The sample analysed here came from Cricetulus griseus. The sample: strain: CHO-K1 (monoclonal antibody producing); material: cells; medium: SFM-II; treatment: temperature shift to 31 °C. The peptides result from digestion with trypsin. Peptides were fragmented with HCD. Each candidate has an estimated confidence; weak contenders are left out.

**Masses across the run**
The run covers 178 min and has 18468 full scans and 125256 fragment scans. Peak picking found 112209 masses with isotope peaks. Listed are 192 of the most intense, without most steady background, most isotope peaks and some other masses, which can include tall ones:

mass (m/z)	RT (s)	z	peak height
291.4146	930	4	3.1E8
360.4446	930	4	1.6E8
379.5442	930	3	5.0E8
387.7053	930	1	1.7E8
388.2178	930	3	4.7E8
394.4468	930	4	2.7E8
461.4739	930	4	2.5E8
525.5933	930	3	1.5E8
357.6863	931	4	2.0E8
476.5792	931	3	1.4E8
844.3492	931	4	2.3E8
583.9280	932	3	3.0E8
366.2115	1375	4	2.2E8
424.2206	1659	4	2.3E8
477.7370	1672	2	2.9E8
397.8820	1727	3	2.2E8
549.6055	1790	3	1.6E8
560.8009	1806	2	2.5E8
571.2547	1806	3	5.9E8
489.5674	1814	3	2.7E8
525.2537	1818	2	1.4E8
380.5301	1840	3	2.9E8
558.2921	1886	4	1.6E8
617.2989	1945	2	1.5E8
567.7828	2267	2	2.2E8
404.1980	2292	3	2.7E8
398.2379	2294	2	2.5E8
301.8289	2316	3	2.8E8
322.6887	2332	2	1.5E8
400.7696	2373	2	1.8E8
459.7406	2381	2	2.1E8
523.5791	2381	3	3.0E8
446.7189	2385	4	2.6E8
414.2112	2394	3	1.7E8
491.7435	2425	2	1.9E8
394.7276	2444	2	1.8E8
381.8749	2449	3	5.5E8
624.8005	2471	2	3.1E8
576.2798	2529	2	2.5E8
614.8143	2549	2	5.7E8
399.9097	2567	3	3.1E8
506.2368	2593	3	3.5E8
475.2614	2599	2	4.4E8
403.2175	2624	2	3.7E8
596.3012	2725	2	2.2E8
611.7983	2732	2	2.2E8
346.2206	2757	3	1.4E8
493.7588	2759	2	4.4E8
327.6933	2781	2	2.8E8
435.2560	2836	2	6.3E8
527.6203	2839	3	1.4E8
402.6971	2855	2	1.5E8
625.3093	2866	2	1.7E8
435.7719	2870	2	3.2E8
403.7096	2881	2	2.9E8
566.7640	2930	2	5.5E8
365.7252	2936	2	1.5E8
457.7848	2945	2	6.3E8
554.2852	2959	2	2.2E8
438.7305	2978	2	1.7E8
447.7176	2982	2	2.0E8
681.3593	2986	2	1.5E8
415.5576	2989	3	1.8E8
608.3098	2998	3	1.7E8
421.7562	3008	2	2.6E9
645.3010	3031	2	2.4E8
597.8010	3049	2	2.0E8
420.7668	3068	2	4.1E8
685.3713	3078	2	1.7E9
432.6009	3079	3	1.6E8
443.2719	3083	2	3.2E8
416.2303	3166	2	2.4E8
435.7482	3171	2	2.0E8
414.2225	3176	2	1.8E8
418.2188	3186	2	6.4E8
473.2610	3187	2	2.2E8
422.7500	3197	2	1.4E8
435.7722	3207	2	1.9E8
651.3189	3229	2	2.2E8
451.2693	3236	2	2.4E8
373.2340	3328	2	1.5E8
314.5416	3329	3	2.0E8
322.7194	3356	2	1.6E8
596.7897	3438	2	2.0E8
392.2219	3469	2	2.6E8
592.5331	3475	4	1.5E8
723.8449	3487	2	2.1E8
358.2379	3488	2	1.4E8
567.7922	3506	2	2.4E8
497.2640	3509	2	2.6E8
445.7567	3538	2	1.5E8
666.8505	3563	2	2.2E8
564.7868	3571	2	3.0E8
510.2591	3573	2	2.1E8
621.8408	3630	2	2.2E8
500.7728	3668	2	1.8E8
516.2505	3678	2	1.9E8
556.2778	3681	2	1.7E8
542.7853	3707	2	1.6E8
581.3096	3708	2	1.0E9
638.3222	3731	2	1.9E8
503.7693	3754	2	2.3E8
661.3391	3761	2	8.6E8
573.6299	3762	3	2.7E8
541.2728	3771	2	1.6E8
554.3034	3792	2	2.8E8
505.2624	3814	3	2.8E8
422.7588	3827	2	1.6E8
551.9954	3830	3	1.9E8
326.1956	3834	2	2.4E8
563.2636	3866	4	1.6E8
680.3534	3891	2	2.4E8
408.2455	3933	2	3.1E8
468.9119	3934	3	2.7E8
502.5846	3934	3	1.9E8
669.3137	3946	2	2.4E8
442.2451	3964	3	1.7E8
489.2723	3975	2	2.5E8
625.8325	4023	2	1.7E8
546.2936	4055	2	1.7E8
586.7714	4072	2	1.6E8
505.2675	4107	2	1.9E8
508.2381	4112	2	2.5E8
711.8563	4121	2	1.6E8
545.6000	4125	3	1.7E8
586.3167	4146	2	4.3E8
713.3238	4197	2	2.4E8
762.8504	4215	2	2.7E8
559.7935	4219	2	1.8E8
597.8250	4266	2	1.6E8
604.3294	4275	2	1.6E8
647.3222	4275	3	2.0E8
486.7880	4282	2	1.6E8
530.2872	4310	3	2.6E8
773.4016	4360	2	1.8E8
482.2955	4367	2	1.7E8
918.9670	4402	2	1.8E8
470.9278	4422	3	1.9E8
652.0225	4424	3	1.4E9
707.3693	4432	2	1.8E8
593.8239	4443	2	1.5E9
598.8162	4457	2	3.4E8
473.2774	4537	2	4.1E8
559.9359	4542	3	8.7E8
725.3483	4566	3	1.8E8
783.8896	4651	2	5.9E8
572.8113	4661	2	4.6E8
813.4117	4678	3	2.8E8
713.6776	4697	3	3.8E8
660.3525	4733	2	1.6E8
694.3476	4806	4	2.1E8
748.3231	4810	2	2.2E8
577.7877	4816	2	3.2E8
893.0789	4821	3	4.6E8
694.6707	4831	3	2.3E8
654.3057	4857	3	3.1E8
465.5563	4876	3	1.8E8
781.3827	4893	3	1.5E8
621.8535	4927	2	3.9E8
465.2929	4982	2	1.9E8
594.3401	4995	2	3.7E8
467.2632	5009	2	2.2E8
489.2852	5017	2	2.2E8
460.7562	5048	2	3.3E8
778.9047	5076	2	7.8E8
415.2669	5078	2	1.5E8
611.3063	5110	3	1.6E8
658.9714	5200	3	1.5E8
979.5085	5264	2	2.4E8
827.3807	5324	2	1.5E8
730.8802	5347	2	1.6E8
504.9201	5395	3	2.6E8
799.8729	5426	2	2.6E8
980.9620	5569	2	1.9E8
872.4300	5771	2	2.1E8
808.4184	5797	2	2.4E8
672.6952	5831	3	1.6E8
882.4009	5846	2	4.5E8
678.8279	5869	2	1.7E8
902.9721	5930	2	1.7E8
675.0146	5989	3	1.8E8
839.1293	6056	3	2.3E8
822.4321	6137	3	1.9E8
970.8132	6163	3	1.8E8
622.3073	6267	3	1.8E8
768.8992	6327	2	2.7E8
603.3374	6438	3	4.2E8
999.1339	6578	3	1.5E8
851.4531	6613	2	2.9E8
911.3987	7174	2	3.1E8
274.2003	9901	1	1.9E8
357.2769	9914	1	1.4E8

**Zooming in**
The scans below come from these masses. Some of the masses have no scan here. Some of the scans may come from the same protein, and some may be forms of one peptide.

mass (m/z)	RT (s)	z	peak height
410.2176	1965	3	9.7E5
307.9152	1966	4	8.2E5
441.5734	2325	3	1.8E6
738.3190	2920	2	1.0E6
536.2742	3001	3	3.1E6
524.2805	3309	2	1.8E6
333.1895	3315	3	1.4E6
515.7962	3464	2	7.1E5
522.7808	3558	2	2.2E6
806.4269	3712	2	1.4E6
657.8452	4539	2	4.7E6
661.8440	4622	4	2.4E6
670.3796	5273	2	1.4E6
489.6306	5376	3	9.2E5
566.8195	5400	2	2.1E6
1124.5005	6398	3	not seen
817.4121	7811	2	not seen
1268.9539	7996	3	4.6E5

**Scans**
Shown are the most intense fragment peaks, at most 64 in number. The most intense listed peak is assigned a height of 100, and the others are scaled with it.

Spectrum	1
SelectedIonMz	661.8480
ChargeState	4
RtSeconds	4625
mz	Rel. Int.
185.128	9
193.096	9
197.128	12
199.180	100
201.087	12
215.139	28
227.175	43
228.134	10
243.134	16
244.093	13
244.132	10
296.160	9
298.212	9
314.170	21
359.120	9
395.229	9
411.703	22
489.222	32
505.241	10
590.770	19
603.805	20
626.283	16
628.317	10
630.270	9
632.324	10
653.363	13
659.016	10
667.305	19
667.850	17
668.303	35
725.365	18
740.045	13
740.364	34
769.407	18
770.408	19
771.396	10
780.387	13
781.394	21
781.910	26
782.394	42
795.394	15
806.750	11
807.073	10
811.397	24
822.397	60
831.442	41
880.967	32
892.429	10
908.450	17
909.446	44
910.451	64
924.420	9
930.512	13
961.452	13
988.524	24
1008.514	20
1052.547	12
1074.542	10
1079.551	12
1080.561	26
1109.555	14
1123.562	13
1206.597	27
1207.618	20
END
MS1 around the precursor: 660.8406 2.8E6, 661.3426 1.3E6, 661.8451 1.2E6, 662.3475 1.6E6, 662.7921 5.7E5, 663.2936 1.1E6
Peak identities: 185.128: internal LA, 197.128: internal PV, 199.180: a2, 201.087: internal AE, 227.175: b2, 244.093: internal EN, 298.212: b3, 359.120: internal NED, 411.703: y7++, 489.222: y4, 603.805: y11++, 626.283: y5, 659.016: y18+++, 667.850: y12++, 740.045: y20+++, 781.910: y14++, 806.750: y22+++, 822.397: y7, 831.442: y15++, 880.967: y16++, 930.512: y17++, 1052.547: y19++, 1109.555: y10, 1206.597: y11
Best hit: LLAENEDVVVIDKPSSIPVHPC(+57.02)GR [99%]
Apparently also in the isolation window: ELAVQIYEEAR/2 at m/z 660.84, with 243.134: b2, 314.170: b3, 667.305: y5, 780.387: y6, 908.450: y7

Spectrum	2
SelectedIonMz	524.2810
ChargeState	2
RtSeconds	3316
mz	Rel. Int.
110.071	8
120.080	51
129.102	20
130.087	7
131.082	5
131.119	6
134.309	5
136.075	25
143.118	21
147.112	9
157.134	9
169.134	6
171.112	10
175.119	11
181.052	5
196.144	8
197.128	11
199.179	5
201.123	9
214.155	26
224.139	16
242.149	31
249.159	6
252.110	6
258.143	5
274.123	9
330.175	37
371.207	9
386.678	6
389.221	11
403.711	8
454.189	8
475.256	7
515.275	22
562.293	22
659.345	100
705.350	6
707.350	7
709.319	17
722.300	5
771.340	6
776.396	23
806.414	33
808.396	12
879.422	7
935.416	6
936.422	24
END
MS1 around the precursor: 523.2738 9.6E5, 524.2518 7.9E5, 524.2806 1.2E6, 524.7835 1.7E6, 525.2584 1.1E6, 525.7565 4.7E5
Peak identities: 120.080: Imm-F, 175.119: y1, 214.155: a2, 224.139: b2-H2O, 242.149: b2, 330.175: y7++, 371.207: b3-H2O, 389.221: b3, 403.711: y8++, 475.256: y5, 515.275: p-H2O++, 562.293: y6, 659.345: y7, 806.414: y8
Best hit: QLFPSGGSVR [99%]

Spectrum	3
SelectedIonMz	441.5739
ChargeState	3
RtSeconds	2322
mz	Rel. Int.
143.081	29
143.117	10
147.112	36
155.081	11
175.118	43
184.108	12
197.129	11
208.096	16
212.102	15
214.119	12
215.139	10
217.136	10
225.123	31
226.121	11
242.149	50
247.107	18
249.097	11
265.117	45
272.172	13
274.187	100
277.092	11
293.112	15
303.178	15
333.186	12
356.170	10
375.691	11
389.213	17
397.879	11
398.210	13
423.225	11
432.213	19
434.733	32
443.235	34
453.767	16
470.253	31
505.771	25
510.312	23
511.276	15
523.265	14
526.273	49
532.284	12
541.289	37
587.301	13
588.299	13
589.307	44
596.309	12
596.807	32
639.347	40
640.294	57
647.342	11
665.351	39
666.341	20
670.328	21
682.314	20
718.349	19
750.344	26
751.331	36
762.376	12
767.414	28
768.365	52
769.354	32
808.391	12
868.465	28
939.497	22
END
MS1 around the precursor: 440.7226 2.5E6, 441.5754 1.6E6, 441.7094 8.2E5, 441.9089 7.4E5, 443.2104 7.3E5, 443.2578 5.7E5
Peak identities: 175.118: y1, 214.119: internal AAA, 225.123: b2-NH3, 242.149: b2, 274.187: y2, 389.213: y3, 434.733: y7++, 470.253: y8++, 505.771: y9++, 526.273: y4, 532.284: y10-H2O++, 541.289: y10++, 596.309: y11-H2O++, 596.807: y11-NH3++, 767.414: y6, 868.465: y7, 939.497: y8
Best hit: LQAAATQLHDVR [99%]

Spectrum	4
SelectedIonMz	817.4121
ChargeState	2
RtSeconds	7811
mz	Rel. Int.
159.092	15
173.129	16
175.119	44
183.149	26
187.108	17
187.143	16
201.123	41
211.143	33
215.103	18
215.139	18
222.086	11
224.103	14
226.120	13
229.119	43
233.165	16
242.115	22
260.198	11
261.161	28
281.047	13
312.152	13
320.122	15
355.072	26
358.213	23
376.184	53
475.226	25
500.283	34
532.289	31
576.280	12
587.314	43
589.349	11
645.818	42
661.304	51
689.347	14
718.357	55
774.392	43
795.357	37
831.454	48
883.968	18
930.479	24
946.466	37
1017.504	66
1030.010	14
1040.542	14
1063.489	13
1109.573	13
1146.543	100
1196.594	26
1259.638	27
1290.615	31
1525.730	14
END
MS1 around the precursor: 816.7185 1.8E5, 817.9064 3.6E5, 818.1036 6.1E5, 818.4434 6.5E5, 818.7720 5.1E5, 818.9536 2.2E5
Peak identities: 173.129: a2, 175.119: y1, 201.123: b2, 587.314: b6, 930.479: b9, 946.466: y8, 1017.504: b10, 1146.543: b11, 1259.638: b12
Best hit: LSVSAETLESELEAR [95%]

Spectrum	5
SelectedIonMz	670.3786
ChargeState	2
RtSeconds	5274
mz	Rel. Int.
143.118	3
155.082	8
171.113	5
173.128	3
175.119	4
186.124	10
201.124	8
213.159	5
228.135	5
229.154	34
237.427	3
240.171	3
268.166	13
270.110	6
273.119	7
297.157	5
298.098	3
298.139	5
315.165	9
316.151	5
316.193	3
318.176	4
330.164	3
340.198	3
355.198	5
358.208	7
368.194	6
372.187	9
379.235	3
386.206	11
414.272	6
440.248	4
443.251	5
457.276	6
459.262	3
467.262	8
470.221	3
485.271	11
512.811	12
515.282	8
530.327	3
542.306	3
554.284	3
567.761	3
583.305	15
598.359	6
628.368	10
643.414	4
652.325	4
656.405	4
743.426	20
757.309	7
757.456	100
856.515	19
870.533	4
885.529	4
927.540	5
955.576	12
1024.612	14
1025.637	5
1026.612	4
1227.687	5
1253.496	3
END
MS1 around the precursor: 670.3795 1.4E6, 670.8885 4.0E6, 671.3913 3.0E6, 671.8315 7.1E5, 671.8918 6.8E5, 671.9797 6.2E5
Peak identities: 173.128: a2, 175.119: y1, 201.124: b2, 268.166: internal PGI, 270.110: internal DPG, 298.139: b3-H2O, 316.151: b3, 358.208: y3-NH3, 379.235: y7++, 457.276: y4-NH3, 470.221: b5, 512.811: y10++, 583.305: b6, 757.456: y7, 870.533: y8, 1024.612: y10
Best hit: LSDPGIPVSVLSR [90%]
Apparently also in the isolation window: LGGSAVISLEGKPL/2 at m/z 670.89, with 171.113: b2, 228.135: b3, 229.154: y2, 315.165: b4, 386.206: b5, 414.272: y4, 485.271: b6, 598.359: b7, 743.426: y7, 856.515: y8, 955.576: y9, 1026.612: y10, 1227.687: y13

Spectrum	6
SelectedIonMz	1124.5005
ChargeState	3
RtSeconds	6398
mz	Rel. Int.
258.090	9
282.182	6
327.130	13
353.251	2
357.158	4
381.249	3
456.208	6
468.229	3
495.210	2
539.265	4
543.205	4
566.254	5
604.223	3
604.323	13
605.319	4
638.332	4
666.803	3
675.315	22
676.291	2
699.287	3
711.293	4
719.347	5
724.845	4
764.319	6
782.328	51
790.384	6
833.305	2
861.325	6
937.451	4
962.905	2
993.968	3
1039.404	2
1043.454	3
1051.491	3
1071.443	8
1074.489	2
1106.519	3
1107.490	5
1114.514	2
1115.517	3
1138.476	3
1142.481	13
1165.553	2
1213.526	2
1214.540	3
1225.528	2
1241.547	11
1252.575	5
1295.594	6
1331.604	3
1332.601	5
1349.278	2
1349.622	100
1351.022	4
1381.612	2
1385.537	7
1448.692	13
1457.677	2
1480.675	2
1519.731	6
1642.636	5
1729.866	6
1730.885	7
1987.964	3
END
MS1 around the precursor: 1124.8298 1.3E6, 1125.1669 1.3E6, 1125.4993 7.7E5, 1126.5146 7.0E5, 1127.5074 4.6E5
Peak identities: 258.090: internal PC(+57.02), 282.182: internal PLA, 327.130: internal DPN, 357.158: internal PC(+57.02)V, 381.249: internal PLAV, 468.229: internal PC(+57.02)PL, 539.265: internal PC(+57.02)PLA, 543.205: b5, 566.254: internal PNDPAA, 604.223: internal PC(+57.02)VSC(+57.02), 604.323: y5, 638.332: internal PC(+57.02)PLAV, 666.803: y12-NH3++, 675.315: y12++, 711.293: b7, 719.347: y6, 724.845: y13++, 764.319: b8-H2O, 782.328: b8, 790.384: y7, 937.451: y8, 993.968: y18++, 1039.404: b10, 1051.491: y9, 1138.476: b11, 1165.553: y10, 1225.528: b12, 1252.575: y11, 1295.594: y23++, 1331.604: y12-H2O, 1332.601: y12-NH3, 1349.622: y12, 1385.537: b13, 1448.692: y13, 1519.731: y14, 1642.636: b15, 1729.866: y16
Best hit: TDPNDPAAPC(+57.02)VSC(+57.02)PC(+57.02)PLAVPSNNFADGC(+57.02)VLR [99%]

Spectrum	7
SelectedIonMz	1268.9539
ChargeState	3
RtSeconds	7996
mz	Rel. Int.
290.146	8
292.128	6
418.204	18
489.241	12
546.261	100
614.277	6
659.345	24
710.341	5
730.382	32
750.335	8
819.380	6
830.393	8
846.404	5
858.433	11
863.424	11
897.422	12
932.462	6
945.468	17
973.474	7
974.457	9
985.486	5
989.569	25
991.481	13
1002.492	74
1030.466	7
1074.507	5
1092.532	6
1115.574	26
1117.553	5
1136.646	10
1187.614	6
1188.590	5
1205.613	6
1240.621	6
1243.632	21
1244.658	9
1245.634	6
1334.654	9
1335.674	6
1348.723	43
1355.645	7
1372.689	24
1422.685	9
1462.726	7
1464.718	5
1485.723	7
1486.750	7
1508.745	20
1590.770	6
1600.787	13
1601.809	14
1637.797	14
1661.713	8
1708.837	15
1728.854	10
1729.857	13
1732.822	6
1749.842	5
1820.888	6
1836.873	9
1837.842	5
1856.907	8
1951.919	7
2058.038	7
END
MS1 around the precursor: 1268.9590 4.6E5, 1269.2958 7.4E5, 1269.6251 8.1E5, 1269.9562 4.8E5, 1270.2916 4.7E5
Peak identities: 290.146: y2, 292.128: b2, 418.204: y3, 489.241: y4, 546.261: y5, 659.345: y6, 730.382: y7, 750.335: b6, 846.404: b7-NH3, 858.433: y8, 863.424: b7, 945.468: y9, 973.474: b8-H2O, 974.457: b8-NH3, 985.486: y18++, 991.481: b8, 1002.492: y10, 1074.507: b9-H2O, 1092.532: b9, 1115.574: y11, 1187.614: b10-H2O, 1188.590: b10-NH3, 1205.613: b10, 1243.632: y12, 1334.654: b11, 1355.645: y13-NH3, 1372.689: y13, 1462.726: b12, 1590.770: b13, 1600.787: y15, 1728.854: y16, 1729.857: y16 isotope, 1856.907: y17
Best hit: YQTTQQLQTLEQQSASLQQDIEQLGSQAIGAQDR [99%]
Apparently also in the isolation window: SLADSLDQAEC(+57.02)PDFPYLNTLLR/2 at m/z 1269.61, with 989.569: y8, 1030.466: b10, 1136.646: y9, 1348.723: y11, 1508.745: y12, 1637.797: y13, 1708.837: y14, 1951.919: y16

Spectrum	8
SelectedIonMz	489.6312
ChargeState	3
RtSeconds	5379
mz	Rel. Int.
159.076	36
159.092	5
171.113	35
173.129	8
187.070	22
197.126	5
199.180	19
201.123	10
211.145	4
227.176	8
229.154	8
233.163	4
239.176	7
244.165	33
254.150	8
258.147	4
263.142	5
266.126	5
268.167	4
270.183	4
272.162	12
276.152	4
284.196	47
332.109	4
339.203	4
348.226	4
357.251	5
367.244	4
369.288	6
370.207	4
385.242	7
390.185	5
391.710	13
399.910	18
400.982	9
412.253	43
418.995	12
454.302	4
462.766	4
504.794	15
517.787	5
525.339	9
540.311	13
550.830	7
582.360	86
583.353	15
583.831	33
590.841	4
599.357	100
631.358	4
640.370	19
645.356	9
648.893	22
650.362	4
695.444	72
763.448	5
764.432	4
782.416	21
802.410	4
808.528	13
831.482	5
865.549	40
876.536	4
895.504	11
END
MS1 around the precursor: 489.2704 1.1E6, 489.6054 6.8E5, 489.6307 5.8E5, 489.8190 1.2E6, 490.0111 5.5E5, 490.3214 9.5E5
Peak identities: 171.113: b2, 270.183: b3, 339.203: y5++, 367.244: b7++, 399.910: y10+++, 550.830: y9++, 590.841: y10-NH3++, 599.357: y10++, 640.370: y11-NH3++, 648.893: y11++, 650.362: internal PLRPGE, 831.482: y7
Best hit: AVVPLRPGELLFR [95%]
Apparently also in the isolation window: LGLLGLPAPK/2 at m/z 489.82, with 244.165: y2, 284.196: b3, 412.253: y4, 454.302: b5, 525.339: y5, 582.360: y6, 695.444: y7, 808.528: y8, 865.549: y9

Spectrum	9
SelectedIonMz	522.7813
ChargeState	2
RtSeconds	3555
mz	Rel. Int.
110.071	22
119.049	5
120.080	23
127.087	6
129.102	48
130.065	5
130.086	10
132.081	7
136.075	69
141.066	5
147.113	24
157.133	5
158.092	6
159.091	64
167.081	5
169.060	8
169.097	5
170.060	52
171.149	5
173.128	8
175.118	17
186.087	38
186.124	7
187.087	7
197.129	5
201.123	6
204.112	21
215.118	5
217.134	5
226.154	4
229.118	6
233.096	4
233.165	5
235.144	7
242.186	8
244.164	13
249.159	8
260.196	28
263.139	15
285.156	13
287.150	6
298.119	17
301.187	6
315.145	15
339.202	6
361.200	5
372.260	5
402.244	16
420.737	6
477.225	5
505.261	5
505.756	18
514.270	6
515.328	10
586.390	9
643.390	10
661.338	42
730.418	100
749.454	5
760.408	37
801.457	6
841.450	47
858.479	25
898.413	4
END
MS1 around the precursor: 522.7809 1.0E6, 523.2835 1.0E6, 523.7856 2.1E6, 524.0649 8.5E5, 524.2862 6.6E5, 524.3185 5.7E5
Peak identities: 158.092: y1-NH3, 159.091: Imm-W, 175.118: y1, 287.150: a2, 298.119: b2-NH3, 315.145: b2, 402.244: y4, 420.737: y8-H2O++, 514.270: p-NH3++, 515.328: y5, 643.390: y6, 730.418: y7, 841.450: y8-NH3, 858.479: y8
Best hit: WQSQLGGLR [99%]

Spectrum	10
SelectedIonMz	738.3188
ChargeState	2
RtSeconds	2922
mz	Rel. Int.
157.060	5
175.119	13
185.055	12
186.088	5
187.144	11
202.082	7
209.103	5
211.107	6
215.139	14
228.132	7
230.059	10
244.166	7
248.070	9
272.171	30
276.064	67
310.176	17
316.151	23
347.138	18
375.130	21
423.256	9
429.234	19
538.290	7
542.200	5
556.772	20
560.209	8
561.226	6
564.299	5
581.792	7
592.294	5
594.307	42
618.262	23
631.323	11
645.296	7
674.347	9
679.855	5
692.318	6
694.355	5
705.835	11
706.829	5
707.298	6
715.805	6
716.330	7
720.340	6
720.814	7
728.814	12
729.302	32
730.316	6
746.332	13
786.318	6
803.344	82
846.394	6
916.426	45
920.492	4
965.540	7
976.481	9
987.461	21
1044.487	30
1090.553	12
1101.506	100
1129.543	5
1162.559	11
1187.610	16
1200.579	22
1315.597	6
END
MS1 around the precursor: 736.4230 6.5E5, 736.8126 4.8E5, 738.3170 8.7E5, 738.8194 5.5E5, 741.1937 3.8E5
Peak identities: 175.119: y1, 186.088: internal GQ, 248.070: a2, 272.171: y2, 276.064: b2, 347.138: a3, 375.130: b3, 542.200: b6-H2O, 560.209: b6, 618.262: y5, 729.302: p-H2O++, 730.316: b8, 746.332: y6, 786.318: y7-NH3, 803.344: y7, 916.426: y8, 987.461: y9, 1044.487: y10, 1101.506: y11, 1200.579: y12, 1315.597: y13
Best hit: C(+57.02)DVGGALGQGC(+57.02)EPR [99%]

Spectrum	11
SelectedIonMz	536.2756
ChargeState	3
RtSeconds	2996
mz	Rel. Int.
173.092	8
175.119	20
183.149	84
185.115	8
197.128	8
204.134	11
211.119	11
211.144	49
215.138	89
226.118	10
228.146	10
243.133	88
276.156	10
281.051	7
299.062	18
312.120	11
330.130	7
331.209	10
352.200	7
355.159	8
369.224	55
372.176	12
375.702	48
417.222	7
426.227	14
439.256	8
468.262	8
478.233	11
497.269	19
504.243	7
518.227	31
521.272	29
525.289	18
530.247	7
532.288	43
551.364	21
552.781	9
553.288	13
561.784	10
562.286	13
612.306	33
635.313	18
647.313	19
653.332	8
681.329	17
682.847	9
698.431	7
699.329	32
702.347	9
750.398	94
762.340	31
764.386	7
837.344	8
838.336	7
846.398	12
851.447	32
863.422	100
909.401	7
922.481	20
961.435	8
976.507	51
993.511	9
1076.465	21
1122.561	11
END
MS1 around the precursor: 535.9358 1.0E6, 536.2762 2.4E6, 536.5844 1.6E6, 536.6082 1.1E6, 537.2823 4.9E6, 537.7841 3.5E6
Peak identities: 175.119: y1, 215.138: a2, 243.133: b2, 312.120: internal EEA-H2O, 330.130: internal EEA, 331.209: y3, 372.176: internal ELE, 375.702: y7++, 417.222: y8-H2O++, 426.227: y8++, 468.262: y4, 497.269: y10++, 525.289: y5, 552.781: y11-H2O++, 561.784: y11++, 562.286: y11++ isotope, 682.847: y13++, 750.398: y7, 851.447: y8, 922.481: y9, 993.511: y10, 1122.561: y11
Best hit: LELEEAATPQGHGVR [99%]

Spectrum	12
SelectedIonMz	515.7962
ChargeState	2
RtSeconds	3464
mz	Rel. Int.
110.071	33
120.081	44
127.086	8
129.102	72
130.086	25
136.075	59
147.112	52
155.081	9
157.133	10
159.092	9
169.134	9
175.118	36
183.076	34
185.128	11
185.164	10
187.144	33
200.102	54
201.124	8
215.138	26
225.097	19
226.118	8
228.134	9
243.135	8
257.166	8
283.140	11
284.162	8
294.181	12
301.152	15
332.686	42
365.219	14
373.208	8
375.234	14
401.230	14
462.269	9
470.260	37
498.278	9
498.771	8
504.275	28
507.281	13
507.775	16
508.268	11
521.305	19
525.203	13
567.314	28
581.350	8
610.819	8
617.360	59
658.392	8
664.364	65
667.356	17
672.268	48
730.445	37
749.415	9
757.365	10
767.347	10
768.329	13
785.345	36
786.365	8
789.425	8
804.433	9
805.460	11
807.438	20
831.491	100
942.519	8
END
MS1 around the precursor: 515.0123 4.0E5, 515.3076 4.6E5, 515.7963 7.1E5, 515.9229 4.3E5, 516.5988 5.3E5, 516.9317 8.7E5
Peak identities: 175.118: y1, 183.076: b2-NH3, 200.102: b2, 283.140: b3-H2O, 301.152: b3, 375.234: y3, 504.275: y4, 507.281: p-NH3++, 617.360: y5, 730.445: y6, 831.491: y7, 942.519: y8-NH3
Best hit: AQTLLETVR [99%]

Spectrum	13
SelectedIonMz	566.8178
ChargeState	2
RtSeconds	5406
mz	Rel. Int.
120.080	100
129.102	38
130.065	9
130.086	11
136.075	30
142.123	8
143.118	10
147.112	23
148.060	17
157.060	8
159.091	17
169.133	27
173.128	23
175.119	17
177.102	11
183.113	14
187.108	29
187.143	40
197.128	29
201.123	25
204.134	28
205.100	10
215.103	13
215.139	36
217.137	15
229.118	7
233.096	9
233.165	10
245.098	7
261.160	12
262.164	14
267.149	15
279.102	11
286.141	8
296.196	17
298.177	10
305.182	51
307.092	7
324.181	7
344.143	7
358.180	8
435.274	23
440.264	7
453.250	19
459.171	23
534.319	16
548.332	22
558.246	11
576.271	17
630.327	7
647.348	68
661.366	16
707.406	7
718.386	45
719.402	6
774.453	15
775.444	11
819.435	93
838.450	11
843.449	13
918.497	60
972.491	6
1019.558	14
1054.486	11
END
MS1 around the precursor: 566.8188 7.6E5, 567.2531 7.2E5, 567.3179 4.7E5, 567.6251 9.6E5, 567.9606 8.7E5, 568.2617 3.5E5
Peak identities: 120.080: Imm-F, 173.128: internal TV-CO, 175.119: y1, 183.113: internal TV-H2O, 187.143: a2, 197.128: b2-H2O, 201.123: internal TV, 215.139: b2, 229.118: internal DL, 233.165: internal LF-CO, 261.160: internal LF, 296.196: b3-H2O, 324.181: y5++, 435.274: y3, 630.327: y5-NH3, 647.348: y5, 718.386: y6, 819.435: y7, 918.497: y8, 1019.558: y9
Best hit: LTVTAPDLFR [99%]

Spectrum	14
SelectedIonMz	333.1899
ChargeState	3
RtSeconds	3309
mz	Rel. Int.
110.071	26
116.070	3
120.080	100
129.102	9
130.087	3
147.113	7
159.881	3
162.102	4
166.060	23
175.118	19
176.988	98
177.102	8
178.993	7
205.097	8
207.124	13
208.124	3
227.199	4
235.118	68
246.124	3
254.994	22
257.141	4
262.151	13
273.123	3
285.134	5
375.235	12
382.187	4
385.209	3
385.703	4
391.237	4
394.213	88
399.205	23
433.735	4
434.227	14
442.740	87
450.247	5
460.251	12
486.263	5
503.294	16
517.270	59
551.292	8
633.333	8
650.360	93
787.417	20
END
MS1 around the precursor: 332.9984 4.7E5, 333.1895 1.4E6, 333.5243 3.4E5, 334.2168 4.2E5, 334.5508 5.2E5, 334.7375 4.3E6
Peak identities: 110.071: Imm-H, 120.080: Imm-F, 175.118: y1, 207.124: internal PH-CO, 235.118: internal PH, 257.141: internal HF-CO, 262.151: y2, 285.134: internal HF, 375.235: y3, 382.187: internal PHF, 385.209: y6-H2O++, 385.703: y6-NH3++, 394.213: y6++, 433.735: y7-H2O++, 434.227: y7-NH3++, 442.740: y7++, 486.263: y4-NH3, 503.294: y4, 633.333: y5-NH3, 650.360: y5, 787.417: y6
Best hit: LPHFQLSR [99%]

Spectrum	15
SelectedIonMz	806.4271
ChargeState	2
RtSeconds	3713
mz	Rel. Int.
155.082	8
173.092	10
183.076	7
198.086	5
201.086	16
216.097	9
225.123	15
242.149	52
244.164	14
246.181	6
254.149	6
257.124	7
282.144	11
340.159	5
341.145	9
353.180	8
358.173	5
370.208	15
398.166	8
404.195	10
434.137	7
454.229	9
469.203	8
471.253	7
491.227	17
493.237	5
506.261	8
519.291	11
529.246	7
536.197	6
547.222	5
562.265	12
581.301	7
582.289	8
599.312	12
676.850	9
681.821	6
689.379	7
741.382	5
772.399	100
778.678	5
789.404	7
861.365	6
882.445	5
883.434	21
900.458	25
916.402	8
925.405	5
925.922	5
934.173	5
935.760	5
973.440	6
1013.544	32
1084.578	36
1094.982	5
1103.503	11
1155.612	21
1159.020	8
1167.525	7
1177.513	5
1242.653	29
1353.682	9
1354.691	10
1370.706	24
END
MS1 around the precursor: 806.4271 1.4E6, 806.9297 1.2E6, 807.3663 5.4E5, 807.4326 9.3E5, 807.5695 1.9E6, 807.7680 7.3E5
Peak identities: 198.086: internal QS-H2O, 216.097: internal QS, 225.123: b2-NH3, 242.149: b2, 244.164: y2, 257.124: internal QQ, 353.180: b3-NH3, 358.173: internal QSAA, 370.208: b3, 404.195: y3, 491.227: y4, 529.246: internal PLASC(+57.02), 562.265: y5, 581.301: b6-H2O, 582.289: b6-NH3, 599.312: b6, 676.850: y13-H2O++, 772.399: y7, 882.445: y8-H2O, 883.434: y8-NH3, 900.458: y8, 1013.544: y9, 1084.578: y10, 1155.612: y11, 1242.653: y12, 1353.682: y13-NH3, 1354.691: y13-NH3 isotope, 1370.706: y13
Best hit: LQQSAALQPLASC(+57.02)PK [99%]

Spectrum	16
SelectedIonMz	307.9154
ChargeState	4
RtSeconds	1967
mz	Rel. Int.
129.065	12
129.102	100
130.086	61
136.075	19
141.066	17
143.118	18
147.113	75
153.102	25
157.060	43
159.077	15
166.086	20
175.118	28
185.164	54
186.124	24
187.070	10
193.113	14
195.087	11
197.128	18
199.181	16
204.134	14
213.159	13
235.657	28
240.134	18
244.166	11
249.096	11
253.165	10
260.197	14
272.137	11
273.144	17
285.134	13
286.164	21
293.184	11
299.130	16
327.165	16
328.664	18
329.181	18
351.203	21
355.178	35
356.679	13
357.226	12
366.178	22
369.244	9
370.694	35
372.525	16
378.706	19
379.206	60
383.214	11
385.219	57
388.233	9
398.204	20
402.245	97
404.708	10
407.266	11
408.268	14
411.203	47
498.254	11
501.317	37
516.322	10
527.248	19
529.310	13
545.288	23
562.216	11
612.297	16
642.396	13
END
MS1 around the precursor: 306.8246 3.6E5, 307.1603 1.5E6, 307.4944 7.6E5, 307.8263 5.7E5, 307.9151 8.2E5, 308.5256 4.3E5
Peak identities: 129.102: y1-H2O, 130.086: y1-NH3, 147.113: y1, 186.124: y2-H2O, 193.113: b3++, 204.134: y2, 253.165: b2-NH3, 273.144: y5++, 328.664: y6-H2O++, 351.203: y3, 357.226: a3, 366.178: y7++, 372.525: y10+++, 385.219: b3, 545.288: y5
Best hit: IRDLGEGHFGK [99%]

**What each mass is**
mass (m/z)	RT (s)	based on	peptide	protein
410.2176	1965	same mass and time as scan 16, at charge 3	IRDLGEGHFGK	Jak1
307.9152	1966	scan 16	IRDLGEGHFGK	Jak1
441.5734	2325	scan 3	LQAAATQLHDVR	Lama5
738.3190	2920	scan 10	C(+57.02)DVGGALGQGC(+57.02)EPR	Lama5
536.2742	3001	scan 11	LELEEAATPQGHGVR	Lama5
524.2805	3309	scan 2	QLFPSGGSVR	Lama5
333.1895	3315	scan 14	LPHFQLSR	Tmem33
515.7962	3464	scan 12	AQTLLETVR	Lama5
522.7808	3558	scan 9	WQSQLGGLR	Lama5
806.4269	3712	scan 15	LQQSAALQPLASC(+57.02)PK	Rabggta
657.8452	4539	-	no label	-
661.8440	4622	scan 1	LLAENEDVVVIDKPSSIPVHPC(+57.02)GR	Pseudouridylate synthase RPUSD2 (G3HYS7)
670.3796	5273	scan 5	LSDPGIPVSVLSR	Jak1
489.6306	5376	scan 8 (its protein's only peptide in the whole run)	AVVPLRPGELLFR	Smyd3 (rests on one peptide)
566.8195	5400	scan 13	LTVTAPDLFR	Lama5
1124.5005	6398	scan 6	TDPNDPAAPC(+57.02)VSC(+57.02)PC(+57.02)PLAVPSNNFADGC(+57.02)VLR	Lama5
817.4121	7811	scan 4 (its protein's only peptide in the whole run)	LSVSAETLESELEAR	Lrrc58 (rests on one peptide)
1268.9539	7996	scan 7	YQTTQQLQTLEQQSASLQQDIEQLGSQAIGAQDR	Lama5

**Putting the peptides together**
- Scans 2, 3, 6, 7, 9, 10, 11, 12 and 13: 9 peptides of Laminin subunit alpha-5 (Lama5, G3HGW6). These scans cover residues 836-849, 881-895, 925-934, 1903-1933, 2229-2262, 2277-2285, 2592-2603, 2662-2670 and 3083-3092 of its 3735 residues.
- Scans 5 and 16: 2 peptides of Tyrosine-protein kinase (Jak1, A0A8C2LLJ5). These scans cover residues 735-747 and 876-886 of its 1152 residues.